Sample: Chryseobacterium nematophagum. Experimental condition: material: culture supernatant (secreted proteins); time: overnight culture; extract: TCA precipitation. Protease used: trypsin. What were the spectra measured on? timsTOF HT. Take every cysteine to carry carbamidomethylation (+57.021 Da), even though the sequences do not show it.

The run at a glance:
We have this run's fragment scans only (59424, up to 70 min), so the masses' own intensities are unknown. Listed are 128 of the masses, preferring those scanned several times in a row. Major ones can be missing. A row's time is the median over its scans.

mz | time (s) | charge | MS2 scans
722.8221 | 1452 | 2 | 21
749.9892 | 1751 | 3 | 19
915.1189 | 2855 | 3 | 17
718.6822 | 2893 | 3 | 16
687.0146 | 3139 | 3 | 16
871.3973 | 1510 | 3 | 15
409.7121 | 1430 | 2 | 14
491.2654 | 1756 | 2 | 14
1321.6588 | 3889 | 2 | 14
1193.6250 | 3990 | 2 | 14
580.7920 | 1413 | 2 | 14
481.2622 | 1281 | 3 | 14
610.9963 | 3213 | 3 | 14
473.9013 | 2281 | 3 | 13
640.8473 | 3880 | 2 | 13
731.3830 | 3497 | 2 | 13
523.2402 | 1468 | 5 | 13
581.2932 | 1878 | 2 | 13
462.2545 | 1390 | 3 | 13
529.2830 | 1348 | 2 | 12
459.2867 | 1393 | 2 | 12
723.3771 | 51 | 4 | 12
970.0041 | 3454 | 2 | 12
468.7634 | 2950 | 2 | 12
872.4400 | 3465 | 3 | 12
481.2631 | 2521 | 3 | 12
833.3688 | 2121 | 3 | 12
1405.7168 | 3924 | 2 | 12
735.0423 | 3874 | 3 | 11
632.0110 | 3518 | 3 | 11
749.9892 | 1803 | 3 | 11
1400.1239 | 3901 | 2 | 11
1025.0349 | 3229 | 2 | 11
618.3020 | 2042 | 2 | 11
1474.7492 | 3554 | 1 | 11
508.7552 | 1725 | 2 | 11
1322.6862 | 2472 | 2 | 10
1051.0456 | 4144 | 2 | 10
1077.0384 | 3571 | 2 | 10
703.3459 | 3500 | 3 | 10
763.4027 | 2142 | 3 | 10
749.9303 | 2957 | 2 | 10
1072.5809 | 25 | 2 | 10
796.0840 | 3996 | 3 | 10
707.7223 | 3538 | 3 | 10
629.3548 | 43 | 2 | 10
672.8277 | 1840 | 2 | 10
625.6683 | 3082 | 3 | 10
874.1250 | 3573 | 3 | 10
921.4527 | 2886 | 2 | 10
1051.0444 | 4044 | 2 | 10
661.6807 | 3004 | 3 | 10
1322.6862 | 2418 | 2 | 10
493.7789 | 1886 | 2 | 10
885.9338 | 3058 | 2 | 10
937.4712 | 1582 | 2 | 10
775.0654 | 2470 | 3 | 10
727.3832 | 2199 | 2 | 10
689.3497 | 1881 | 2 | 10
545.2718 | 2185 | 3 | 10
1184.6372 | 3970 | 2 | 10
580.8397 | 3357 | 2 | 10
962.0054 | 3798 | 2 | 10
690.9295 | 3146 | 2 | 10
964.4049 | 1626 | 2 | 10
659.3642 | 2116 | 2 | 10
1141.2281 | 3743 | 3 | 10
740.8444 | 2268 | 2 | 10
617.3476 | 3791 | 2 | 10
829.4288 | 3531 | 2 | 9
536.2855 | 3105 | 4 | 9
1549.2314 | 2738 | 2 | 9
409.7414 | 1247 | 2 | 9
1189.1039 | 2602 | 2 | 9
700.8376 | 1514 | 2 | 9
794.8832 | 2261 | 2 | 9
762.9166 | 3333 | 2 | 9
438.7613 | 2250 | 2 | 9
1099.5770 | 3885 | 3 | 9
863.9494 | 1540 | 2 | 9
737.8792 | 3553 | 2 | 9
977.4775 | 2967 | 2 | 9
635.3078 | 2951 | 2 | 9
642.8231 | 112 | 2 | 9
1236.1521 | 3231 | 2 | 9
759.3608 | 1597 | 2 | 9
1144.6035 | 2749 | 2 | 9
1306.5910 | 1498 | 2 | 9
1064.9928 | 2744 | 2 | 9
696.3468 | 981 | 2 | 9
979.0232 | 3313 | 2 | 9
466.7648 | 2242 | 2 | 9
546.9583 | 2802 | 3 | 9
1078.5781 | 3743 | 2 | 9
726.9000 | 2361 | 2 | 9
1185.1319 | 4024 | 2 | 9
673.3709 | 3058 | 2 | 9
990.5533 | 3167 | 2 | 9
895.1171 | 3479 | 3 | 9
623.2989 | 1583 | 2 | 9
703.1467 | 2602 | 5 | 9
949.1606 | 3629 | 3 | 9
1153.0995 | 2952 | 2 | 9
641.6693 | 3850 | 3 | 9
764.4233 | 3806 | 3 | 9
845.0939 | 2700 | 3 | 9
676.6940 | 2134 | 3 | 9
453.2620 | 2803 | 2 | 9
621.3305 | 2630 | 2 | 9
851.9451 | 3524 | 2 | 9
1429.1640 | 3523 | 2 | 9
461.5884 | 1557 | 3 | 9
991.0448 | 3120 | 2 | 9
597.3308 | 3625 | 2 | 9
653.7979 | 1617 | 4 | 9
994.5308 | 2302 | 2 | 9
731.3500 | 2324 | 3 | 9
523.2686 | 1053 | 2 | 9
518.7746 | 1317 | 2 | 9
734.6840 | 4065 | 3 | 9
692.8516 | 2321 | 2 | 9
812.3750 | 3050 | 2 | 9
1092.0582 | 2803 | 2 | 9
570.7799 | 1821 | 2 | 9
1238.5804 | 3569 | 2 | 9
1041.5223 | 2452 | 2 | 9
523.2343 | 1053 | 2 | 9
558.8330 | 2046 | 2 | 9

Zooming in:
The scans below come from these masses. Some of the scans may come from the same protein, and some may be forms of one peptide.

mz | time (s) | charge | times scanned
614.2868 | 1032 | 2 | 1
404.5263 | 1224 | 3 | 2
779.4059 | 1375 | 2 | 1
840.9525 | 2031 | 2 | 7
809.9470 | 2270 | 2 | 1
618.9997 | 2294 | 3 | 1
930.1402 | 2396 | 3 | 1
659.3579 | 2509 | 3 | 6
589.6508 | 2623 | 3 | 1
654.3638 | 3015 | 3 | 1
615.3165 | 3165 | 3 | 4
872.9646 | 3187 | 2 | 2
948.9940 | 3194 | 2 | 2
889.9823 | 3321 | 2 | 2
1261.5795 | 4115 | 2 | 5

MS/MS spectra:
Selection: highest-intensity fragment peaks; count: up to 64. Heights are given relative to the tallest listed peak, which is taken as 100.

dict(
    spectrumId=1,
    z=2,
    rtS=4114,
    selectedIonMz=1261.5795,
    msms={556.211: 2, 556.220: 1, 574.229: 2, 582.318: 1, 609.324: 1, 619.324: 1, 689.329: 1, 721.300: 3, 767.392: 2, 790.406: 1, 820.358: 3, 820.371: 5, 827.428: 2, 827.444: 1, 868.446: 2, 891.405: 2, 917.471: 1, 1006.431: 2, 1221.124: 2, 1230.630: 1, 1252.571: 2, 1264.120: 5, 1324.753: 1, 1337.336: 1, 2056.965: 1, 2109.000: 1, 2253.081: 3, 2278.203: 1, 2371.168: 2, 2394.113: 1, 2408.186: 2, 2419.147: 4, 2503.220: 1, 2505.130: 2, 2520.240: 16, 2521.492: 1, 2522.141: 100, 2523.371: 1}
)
Peptide matches: {"GAGAMGEFVADADFSEVTSADFLSK": "90%"}
Ion assignments: 2522.141 [precursor+] | 820.371 [b9+] | 721.300 [b8+] | 767.392 [y7+] | 868.446 [y8+] | 891.405 [b10+] | 1252.571 [precursor-H2O++] | 574.229 [b7+] | 1006.431 [b11+] | 2394.113 [y23+] | 609.324 [y5+] | 556.220 [b7-H2O+]

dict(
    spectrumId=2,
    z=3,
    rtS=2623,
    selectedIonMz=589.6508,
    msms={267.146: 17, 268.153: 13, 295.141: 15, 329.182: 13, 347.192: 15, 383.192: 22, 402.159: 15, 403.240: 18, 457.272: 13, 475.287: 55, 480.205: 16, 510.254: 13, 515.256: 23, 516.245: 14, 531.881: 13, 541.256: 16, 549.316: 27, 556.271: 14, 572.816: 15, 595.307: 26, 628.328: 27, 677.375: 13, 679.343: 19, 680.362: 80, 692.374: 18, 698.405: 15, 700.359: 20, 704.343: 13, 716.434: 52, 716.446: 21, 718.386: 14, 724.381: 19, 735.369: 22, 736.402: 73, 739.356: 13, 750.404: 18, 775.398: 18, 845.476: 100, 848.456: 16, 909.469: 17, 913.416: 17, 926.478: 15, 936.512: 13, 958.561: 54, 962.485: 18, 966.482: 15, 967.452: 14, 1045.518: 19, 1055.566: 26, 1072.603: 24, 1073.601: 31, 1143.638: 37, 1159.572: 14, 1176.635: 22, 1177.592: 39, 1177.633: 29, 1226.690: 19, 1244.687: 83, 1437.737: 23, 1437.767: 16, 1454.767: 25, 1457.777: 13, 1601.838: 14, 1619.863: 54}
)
Peptide matches: {"FFIDTANLEQIKEAK": "99%"}
Ion assignments: 845.476 [y7+] | 1244.687 [y11+] | 680.362 [y12++] | 475.287 [y4+] | 1619.863 [y14+] | 958.561 [y8+] | 716.434 [y6+] | 1143.638 [y10+] | 1073.601 [y9+ isotope] | 1055.566 [y9-NH3+] | 1072.603 [y9+] | 1226.690 [y11-H2O+] | 775.398 [b13++] | 267.146 [a2+] | 295.141 [b2+] | 347.192 [y3+] | 1601.838 [y14-H2O+] | 457.272 [y4-H2O+] | 329.182 [y3-H2O+]

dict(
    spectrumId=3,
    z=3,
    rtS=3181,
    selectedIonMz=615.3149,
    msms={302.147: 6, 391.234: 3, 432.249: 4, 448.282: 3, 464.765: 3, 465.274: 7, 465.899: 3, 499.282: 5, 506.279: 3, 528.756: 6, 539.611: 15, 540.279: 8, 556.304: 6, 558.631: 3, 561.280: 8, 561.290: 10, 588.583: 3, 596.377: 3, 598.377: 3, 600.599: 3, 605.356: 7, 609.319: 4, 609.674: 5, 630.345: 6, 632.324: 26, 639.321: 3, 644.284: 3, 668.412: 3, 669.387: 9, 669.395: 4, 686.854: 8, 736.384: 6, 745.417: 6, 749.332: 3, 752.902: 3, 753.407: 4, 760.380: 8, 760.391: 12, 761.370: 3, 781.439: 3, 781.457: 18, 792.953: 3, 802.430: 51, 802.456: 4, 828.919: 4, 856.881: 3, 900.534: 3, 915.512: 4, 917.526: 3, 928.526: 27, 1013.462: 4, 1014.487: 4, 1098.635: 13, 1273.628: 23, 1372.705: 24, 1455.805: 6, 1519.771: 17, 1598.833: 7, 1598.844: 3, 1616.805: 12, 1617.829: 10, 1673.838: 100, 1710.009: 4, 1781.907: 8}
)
Peptide matches: {"AVGPFVFIDHMGPSELK": "90%"}
Ion assignments: 1673.838 [y15+] | 1372.705 [y12+] | 1273.628 [y11+] | 1519.771 [y13+] | 539.611 [y14+++] | 1616.805 [y14+] | 686.854 [y12++] | 760.380 [y13++] | 1598.833 [y14-H2O+] | 630.345 [y6+] | 556.304 [y5-NH3+] | 1013.462 [y9+] | 609.319 [precursor-H2O+++] | 828.919 [y15-NH3++]

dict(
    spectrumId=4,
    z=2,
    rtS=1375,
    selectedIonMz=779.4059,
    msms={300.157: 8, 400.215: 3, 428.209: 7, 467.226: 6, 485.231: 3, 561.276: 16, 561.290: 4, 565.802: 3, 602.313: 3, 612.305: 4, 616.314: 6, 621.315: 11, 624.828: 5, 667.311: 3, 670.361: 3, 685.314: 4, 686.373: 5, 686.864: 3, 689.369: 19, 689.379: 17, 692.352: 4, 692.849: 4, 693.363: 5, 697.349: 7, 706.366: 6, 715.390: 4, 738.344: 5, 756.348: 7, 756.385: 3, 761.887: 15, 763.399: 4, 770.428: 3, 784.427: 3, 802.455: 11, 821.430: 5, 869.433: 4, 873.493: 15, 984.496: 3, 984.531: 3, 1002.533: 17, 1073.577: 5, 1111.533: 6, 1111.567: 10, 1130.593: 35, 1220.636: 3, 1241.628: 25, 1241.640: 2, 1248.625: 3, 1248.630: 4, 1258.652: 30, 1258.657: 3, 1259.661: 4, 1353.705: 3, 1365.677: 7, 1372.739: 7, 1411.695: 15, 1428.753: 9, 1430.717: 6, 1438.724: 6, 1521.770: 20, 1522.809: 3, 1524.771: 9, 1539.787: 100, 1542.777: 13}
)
Peptide matches: {"EGIQGAEAIKNHYK": "99%"}
Ion assignments: 1130.593 [y10+] | 1258.652 [y11+] | 1241.628 [y11-NH3+] | 689.369 [y5+] | 1002.533 [y8+] | 561.276 [y4+] | 1411.695 [b13+] | 873.493 [y7+] | 802.455 [y6+] | 621.315 [y11-NH3++] | 1111.567 [b11+] | 1428.753 [y13+] | 300.157 [b3+] | 756.348 [b8+] | 428.209 [b4+] | 697.349 [b13-H2O++] | 616.314 [b12-NH3++] | 467.226 [b5-H2O+] | 686.373 [y12++] | 738.344 [b8-H2O+] | 624.828 [b12++] | 1073.577 [y9+] | 685.314 [b7+] | 1259.661 [y11+ isotope] | 869.433 [b9+] | 1248.630 [b12+] | 1220.636 [a12+] | 565.802 [y10++] | 485.231 [b5+] | 984.531 [y8-H2O+] | 1353.705 [y12-H2O+] | 667.311 [b7-H2O+] | 400.215 [a4+]

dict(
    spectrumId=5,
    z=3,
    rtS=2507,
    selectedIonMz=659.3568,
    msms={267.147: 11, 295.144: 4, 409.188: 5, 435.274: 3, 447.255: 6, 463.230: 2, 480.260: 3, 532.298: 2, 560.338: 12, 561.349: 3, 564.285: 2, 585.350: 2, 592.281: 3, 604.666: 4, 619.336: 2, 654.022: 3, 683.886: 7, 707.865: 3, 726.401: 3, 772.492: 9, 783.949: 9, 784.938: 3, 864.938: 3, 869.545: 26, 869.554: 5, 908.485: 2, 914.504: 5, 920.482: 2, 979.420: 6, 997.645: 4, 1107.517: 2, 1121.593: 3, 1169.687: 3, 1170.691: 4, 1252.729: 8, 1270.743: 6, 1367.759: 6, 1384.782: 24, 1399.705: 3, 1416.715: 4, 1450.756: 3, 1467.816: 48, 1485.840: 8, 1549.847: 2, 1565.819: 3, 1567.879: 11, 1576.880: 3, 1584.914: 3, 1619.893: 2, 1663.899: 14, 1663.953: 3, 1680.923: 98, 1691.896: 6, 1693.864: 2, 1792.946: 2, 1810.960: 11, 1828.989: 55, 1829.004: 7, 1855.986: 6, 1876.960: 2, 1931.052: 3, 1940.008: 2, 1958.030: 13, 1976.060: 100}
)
Peptide matches: unassigned

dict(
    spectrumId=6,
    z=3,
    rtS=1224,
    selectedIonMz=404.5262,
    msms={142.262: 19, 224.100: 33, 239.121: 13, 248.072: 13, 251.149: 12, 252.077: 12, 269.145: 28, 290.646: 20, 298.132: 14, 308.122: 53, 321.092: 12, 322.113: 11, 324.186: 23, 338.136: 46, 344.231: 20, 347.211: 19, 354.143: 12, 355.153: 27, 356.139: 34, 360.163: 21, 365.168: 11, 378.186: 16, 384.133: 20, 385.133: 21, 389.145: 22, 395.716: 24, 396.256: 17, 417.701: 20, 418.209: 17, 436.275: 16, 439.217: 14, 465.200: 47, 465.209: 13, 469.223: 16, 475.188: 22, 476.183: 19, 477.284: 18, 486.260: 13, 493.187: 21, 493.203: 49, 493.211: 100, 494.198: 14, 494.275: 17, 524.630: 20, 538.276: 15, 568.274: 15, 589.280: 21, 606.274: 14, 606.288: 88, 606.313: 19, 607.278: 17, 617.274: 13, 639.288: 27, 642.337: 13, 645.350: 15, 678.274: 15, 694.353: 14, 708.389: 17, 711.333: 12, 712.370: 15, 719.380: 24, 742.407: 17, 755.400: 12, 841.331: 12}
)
Peptide matches: {"HSMHIIDCAK": "99%"}
Ion assignments: 493.211 [y4+] | 606.288 [b5+] | 493.203 [b4+] | 338.136 [b3-H2O+] | 356.139 [b3+] | 719.380 [b6+] | 475.188 [b4-H2O+] | 589.280 [y5-NH3+] | 417.701 [b7++] | 476.183 [y4-NH3+] | 378.186 [y3+] | 465.209 [a4+]

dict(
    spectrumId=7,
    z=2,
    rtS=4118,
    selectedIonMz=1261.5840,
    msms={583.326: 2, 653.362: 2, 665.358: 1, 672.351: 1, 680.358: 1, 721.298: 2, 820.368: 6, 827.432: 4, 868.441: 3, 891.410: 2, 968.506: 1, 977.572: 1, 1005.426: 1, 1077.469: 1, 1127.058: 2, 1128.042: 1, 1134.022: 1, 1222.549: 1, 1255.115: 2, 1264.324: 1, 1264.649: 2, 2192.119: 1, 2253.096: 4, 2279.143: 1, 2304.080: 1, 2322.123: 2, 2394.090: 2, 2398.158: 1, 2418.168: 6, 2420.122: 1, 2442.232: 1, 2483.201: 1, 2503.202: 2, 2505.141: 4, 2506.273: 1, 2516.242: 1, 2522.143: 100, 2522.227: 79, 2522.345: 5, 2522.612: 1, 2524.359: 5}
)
Same precursor as scan 1 and at about the same time. Recurring here: scan 1's b8+, b9+, b10+, y8+ and y23+.
Peptide matches: {"GAGAMGEFVADADFSEVTSADFLSK": "90%"}
Ion assignments: 2522.143 [precursor+] | 820.368 [b9+] | 868.441 [y8+] | 2394.090 [y23+] | 721.298 [b8+] | 891.410 [b10+] | 680.358 [y6+] | 1077.469 [b12+]

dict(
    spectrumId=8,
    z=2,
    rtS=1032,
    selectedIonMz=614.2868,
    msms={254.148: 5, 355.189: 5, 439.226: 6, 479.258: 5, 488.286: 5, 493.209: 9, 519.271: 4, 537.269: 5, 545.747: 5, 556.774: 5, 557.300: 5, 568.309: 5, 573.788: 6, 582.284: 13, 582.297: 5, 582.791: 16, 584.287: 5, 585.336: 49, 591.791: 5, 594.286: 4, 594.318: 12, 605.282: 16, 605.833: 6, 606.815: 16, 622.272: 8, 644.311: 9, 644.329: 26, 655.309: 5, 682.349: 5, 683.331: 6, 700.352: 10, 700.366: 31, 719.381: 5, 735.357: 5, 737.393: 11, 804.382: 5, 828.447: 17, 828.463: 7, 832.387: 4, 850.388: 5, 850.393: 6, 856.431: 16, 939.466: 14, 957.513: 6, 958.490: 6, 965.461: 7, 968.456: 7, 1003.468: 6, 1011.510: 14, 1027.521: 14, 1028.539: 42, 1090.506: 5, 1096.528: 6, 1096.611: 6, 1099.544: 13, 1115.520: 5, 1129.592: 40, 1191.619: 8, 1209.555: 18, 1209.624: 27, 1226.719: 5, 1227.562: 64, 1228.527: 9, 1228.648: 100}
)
Peptide matches: {"HSM(ox)HIIDCAK": "90%"}
Ion assignments: 1227.562 [precursor+] | 582.791 [precursor-CH4SO++ isotope] | 605.282 [precursor-H2O++] | 856.431 [y7+] | 939.466 [y8-CH4SO+] | 582.284 [precursor-CH4SO++] | 493.209 [y4+] | 622.272 [b5+] | 1003.468 [y8+] | 850.388 [b7+] | 1090.506 [y9+] | 719.381 [y6+] | 545.747 [y9++] | 735.357 [b6+] | 832.387 [b7-H2O+]

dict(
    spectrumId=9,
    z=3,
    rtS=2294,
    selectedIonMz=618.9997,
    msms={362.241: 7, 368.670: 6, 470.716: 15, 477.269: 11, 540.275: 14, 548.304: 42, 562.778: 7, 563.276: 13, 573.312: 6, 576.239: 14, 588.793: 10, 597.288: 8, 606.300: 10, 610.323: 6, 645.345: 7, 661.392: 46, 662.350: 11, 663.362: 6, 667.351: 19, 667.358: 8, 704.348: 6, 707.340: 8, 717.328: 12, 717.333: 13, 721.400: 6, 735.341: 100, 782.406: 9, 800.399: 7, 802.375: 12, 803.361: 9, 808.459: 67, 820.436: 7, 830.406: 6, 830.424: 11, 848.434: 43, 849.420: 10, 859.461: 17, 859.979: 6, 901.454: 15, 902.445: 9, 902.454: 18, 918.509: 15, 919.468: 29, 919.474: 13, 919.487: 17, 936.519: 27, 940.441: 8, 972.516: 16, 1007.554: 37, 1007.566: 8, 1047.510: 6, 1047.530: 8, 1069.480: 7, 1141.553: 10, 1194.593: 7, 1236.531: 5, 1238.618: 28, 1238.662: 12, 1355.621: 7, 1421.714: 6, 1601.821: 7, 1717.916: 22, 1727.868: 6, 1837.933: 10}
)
Peptide matches: {"HPLTDNGLAQFIADSKK": "99%"}
Ion assignments: 735.341 [b7+] | 808.459 [y7+] | 661.392 [y6+] | 848.434 [b8+] | 548.304 [y5+] | 1007.554 [y9+] | 919.468 [b9+] | 936.519 [y8+] | 1717.916 [y16+] | 859.461 [y16++] | 919.487 [y8-NH3+] | 918.509 [y8-H2O+] | 901.454 [b9-H2O+] | 717.333 [b7-H2O+] | 477.269 [y4+] | 830.424 [b8-H2O+] | 588.793 [b11-H2O++] | 902.445 [b9-NH3+] | 1047.530 [b10+] | 820.436 [a8+] | 1194.593 [b11+] | 645.345 [b12-H2O++] | 362.241 [y3+] | 573.312 [y16+++]

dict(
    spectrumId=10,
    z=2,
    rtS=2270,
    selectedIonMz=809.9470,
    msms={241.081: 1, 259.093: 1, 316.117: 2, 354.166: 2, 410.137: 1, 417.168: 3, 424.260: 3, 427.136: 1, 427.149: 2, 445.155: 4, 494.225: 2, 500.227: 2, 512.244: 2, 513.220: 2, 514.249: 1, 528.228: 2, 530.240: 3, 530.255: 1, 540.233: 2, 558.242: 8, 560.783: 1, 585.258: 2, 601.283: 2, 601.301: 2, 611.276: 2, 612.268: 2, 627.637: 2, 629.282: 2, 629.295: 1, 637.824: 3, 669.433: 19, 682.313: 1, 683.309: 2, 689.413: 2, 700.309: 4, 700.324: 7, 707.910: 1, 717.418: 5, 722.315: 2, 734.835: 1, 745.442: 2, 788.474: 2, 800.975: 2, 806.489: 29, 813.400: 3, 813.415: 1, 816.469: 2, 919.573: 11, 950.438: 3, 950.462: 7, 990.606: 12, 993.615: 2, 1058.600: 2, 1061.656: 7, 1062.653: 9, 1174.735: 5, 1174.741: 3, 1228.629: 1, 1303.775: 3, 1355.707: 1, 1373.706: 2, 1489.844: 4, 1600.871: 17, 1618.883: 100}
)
Peptide matches: {"EGEELAAIHPNIVVK": "99%"}
Ion assignments: 1618.883 [precursor+] | 806.489 [y7+] | 669.433 [y6+] | 990.606 [y9+] | 919.573 [y8+] | 558.242 [b5+] | 950.462 [b9+] | 1061.656 [y10+] | 1174.735 [y11+] | 700.309 [b7+] | 1489.844 [y14+] | 445.155 [b4+] | 637.824 [b12++] | 813.400 [b8+] | 1303.775 [y12+] | 424.260 [int PNIV] | 611.276 [b6-H2O+] | 427.149 [b4-H2O+] | 1373.706 [b13+] | 316.117 [b3+] | 601.283 [a6+] | 540.233 [b5-H2O+] | 629.282 [b6+] | 682.313 [b7-H2O+] | 707.910 [y13-H2O++] | 1355.707 [b13-H2O+]

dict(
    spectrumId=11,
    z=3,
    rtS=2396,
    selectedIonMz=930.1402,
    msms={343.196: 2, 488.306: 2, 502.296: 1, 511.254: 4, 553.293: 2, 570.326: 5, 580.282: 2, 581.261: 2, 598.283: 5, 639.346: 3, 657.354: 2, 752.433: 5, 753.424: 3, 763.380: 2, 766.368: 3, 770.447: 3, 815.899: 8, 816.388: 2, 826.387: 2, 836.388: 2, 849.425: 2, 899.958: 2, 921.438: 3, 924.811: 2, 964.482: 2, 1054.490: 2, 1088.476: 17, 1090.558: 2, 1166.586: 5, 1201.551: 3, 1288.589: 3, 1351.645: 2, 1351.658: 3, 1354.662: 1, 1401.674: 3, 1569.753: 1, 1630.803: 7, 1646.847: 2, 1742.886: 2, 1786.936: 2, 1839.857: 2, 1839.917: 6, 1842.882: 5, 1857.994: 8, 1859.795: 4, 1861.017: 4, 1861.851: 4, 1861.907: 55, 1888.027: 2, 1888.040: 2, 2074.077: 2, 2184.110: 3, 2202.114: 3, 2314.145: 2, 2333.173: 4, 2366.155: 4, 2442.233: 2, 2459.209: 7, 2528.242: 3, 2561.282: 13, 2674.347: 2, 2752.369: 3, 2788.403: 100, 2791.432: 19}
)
Peptide matches: {"NLTQEEADKIQSTQIEHATLDLYK": "90%"}
Ion assignments: 2788.403 [precursor+] | 2561.282 [y22+] | 752.433 [y6+] | 1166.586 [y20++] | 2366.155 [b21+] | 2314.145 [y20-H2O+] | 1888.027 [y16+] | 2074.077 [y18+] | 1742.886 [y15-NH3+] | 2442.233 [y21-H2O+] | 1646.847 [y14+] | 2674.347 [y23+] | 1569.753 [b14-NH3+]

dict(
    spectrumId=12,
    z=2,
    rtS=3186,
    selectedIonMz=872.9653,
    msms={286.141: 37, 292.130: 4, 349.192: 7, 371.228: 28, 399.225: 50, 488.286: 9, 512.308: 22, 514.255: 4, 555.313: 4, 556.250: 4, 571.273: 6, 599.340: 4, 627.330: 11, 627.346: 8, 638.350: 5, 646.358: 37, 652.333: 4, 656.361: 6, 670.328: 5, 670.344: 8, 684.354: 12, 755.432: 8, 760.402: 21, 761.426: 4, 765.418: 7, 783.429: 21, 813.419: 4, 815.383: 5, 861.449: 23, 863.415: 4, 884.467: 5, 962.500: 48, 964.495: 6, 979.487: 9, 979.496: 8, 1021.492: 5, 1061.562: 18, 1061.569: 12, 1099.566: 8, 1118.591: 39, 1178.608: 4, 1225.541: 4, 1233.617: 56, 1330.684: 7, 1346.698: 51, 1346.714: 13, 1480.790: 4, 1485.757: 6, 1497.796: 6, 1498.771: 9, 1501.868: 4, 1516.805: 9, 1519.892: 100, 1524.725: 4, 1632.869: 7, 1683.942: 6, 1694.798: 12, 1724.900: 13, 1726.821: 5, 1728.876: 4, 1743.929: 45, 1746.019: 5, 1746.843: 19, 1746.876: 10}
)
Peptide matches: {"DLGILDGVTTNPSLMAK": "99%"}
Ion assignments: 1233.617 [y12+] | 1346.698 [y13+] | 399.225 [b4+] | 962.500 [y9+] | 1118.591 [y11+] | 286.141 [b3+] | 646.358 [y6+] | 371.228 [a4+] | 861.449 [y8+] | 512.308 [b5+] | 760.402 [y7+] | 783.429 [b8+] | 1061.569 [y10+] | 684.354 [b7+] | 627.330 [b6+] | 1516.805 [y15+] | 755.432 [a8+] | 1099.566 [b11+] | 765.418 [b8-H2O+] | 349.192 [y3+] | 656.361 [a7+] | 884.467 [b9+] | 1178.608 [b12-H2O+] | 599.340 [a6+]

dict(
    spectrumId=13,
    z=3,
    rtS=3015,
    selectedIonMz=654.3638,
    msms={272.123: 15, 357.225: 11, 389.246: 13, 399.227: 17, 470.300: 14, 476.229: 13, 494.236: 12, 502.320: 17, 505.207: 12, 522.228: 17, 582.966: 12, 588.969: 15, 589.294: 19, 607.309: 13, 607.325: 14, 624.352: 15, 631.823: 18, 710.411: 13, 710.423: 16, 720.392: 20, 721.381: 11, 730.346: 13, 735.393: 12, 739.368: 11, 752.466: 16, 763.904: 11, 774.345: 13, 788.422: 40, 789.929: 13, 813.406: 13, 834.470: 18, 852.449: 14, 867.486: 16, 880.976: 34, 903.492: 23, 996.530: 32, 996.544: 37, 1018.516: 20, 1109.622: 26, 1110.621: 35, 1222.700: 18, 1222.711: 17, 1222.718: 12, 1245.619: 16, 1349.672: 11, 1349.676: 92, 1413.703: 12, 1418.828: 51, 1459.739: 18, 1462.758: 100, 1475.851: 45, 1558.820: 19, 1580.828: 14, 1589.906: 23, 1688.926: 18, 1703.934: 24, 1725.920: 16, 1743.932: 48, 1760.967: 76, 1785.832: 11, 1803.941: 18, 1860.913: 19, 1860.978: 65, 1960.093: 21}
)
Peptide matches: {"TVGNNGPVLLEDIHLIEK": "99%"}
Ion assignments: 1760.967 [y16+] | 1418.828 [y12+] | 1743.932 [y16-NH3+] | 1475.851 [y13+] | 1110.621 [y9+ isotope] | 880.976 [y16++] | 996.530 [y8+] | 1109.622 [y9+] | 1703.934 [y15+] | 1589.906 [y14+] | 834.470 [b16-H2O++] | 1459.739 [b14+] | 1222.700 [y10+] | 502.320 [y4+] | 752.466 [y6+] | 867.486 [y7+] | 852.449 [b9+] | 389.246 [y3+] | 721.381 [b14-H2O++] | 739.368 [b8+]
Likely interfering peptide: VGDLIISLMDSNNKDVVK, 3+, precursor 654.03. Ions: 272.123 [b3+] | 903.492 [y8+] | 1018.516 [y9+] | 1349.672 [y12+] | 1462.758 [y13+] | 1688.926 [y15+] | 1803.941 [y16+] | 1860.978 [y17+]

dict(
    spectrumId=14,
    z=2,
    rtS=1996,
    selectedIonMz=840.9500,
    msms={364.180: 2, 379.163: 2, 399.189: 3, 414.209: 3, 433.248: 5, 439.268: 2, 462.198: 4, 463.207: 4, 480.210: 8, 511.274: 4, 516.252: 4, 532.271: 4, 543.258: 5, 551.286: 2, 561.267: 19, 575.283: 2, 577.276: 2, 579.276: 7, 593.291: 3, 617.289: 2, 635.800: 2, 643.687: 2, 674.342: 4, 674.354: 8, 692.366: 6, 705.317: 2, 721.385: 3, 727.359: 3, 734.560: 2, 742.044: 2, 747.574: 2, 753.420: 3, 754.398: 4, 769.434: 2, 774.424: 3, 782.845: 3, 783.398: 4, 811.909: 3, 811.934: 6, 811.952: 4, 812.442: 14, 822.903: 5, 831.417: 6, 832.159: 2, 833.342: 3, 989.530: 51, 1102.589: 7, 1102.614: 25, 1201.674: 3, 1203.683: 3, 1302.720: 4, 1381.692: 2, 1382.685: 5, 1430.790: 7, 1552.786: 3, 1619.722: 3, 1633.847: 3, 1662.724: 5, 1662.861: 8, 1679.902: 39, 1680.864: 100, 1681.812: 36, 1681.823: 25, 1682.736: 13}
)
Peptide matches: {"YSQTVLPSGTTITQGK": "90%"}
Ion assignments: 989.530 [y10+] | 1102.614 [y11+] | 561.267 [b5-H2O+] | 480.210 [b4+] | 674.354 [b6-H2O+] | 1430.790 [y14+] | 579.276 [b5+] | 692.366 [b6+] | 433.248 [y4+] | 1302.720 [y13+] | 462.198 [b4-H2O+] | 1201.674 [y12+] | 379.163 [b3+] | 551.286 [a5+]

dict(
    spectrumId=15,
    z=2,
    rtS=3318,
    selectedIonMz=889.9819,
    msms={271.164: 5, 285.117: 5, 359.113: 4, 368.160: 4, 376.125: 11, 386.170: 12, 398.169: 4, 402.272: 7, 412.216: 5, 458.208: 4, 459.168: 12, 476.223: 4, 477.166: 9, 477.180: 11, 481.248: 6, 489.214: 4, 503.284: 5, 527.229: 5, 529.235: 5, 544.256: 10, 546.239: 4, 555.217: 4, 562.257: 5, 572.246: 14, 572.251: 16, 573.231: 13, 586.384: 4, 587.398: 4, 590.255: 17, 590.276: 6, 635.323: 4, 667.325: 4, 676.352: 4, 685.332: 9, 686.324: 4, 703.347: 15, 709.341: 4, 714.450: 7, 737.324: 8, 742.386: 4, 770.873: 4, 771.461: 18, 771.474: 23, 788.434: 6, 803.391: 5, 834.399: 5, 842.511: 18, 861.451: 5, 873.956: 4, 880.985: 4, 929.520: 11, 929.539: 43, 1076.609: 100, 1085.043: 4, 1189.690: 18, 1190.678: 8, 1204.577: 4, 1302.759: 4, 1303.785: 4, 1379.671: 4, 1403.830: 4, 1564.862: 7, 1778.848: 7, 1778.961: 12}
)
Peptide matches: {"TNCTLIFSAGQALLAAK": "99%"}
Ion assignments: 1076.609 [y11+] | 929.539 [y10+] | 771.474 [y8+] | 1189.690 [y12+] | 842.511 [y9+] | 590.255 [b5+] | 572.251 [b5-H2O+] | 703.347 [b6+] | 573.231 [b5-NH3+] | 459.168 [b4-H2O+] | 477.180 [b4+] | 376.125 [b3+] | 685.332 [b6-H2O+] | 402.272 [y4+] | 714.450 [y7+] | 1302.759 [y13+] | 880.985 [precursor-H2O++] | 1403.830 [y14+] | 686.324 [b6-NH3+] | 489.214 [int NCTL] | 586.384 [y6+]

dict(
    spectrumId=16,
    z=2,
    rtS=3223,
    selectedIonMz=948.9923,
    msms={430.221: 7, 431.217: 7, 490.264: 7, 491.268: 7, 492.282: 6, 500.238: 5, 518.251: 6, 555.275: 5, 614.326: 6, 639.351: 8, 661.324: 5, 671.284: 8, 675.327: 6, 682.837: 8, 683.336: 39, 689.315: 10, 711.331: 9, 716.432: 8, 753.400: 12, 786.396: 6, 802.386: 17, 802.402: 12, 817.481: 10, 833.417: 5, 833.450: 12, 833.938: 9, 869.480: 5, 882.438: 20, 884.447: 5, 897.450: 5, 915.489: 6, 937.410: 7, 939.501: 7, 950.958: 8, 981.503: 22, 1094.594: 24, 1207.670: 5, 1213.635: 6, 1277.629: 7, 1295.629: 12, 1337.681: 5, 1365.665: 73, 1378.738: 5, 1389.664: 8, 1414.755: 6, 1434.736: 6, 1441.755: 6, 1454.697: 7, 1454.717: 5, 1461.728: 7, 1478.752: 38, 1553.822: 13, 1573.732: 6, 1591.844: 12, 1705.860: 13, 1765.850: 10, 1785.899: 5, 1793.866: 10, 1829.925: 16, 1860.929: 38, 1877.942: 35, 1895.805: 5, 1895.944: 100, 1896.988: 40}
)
Peptide matches: {"TEISSGNILVENFTFPK picked at isotope +1": "99%"}
Ion assignments: 1094.594 [y9+] | 981.503 [y8+] | 882.438 [y7+] | 802.386 [b8+] | 753.400 [y6+] | 833.450 [y15++] | 689.315 [b7+] | 639.351 [y5+] | 431.217 [b4+] | 939.501 [precursor-H2O++] | 492.282 [y4+] | 915.489 [b9+] | 518.251 [b5+] | 1378.738 [y12+] | 500.238 [b5-H2O+] | 1207.670 [y10+]

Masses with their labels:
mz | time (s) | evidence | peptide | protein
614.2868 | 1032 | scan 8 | HSM(ox)HIIDCAK | fsa
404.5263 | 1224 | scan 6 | HSMHIIDCAK | fsa
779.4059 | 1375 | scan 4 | EGIQGAEAIKNHYK | fsa
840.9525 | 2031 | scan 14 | YSQTVLPSGTTITQGK | Catalase (A0A3M7TI88)
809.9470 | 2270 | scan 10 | EGEELAAIHPNIVVK | fsa
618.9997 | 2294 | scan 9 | HPLTDNGLAQFIADSKK | fsa
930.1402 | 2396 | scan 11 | NLTQEEADKIQSTQIEHATLDLYK | Catalase (A0A3M7TI88)
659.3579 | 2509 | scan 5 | unassigned | -
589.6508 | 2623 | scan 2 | FFIDTANLEQIKEAK | fsa
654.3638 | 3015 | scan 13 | TVGNNGPVLLEDIHLIEK | Catalase (A0A3M7TI88)
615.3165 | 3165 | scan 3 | AVGPFVFIDHMGPSELK | Pirin family protein (A0A3M7L856)
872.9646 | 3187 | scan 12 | DLGILDGVTTNPSLMAK | fsa
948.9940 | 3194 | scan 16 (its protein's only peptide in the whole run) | TEISSGNILVENFTFPK picked at isotope +1 | Lipoprotein (A0A3M7TLQ3) (rests on one peptide)
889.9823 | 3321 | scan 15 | TNCTLIFSAGQALLAAK | fsa
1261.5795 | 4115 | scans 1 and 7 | GAGAMGEFVADADFSEVTSADFLSK | Catalase (A0A3M7TI88)

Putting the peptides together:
- Scans 1, 7, 11, 13 and 14: 4 peptides of Catalase (D1631_08225, A0A3M7TI88). These scans cover residues 37-54, 72-96, 239-262 and 414-429 of its 507 residues.
- Scans 2, 4, 6, 8, 9, 10, 12 and 15: 7 peptides of Probable transaldolase (fsa, A0A3M7L8T4). These scans cover residues 3-48, 73-87, 108-124, 171-180 and 199-215 of its 217 residues.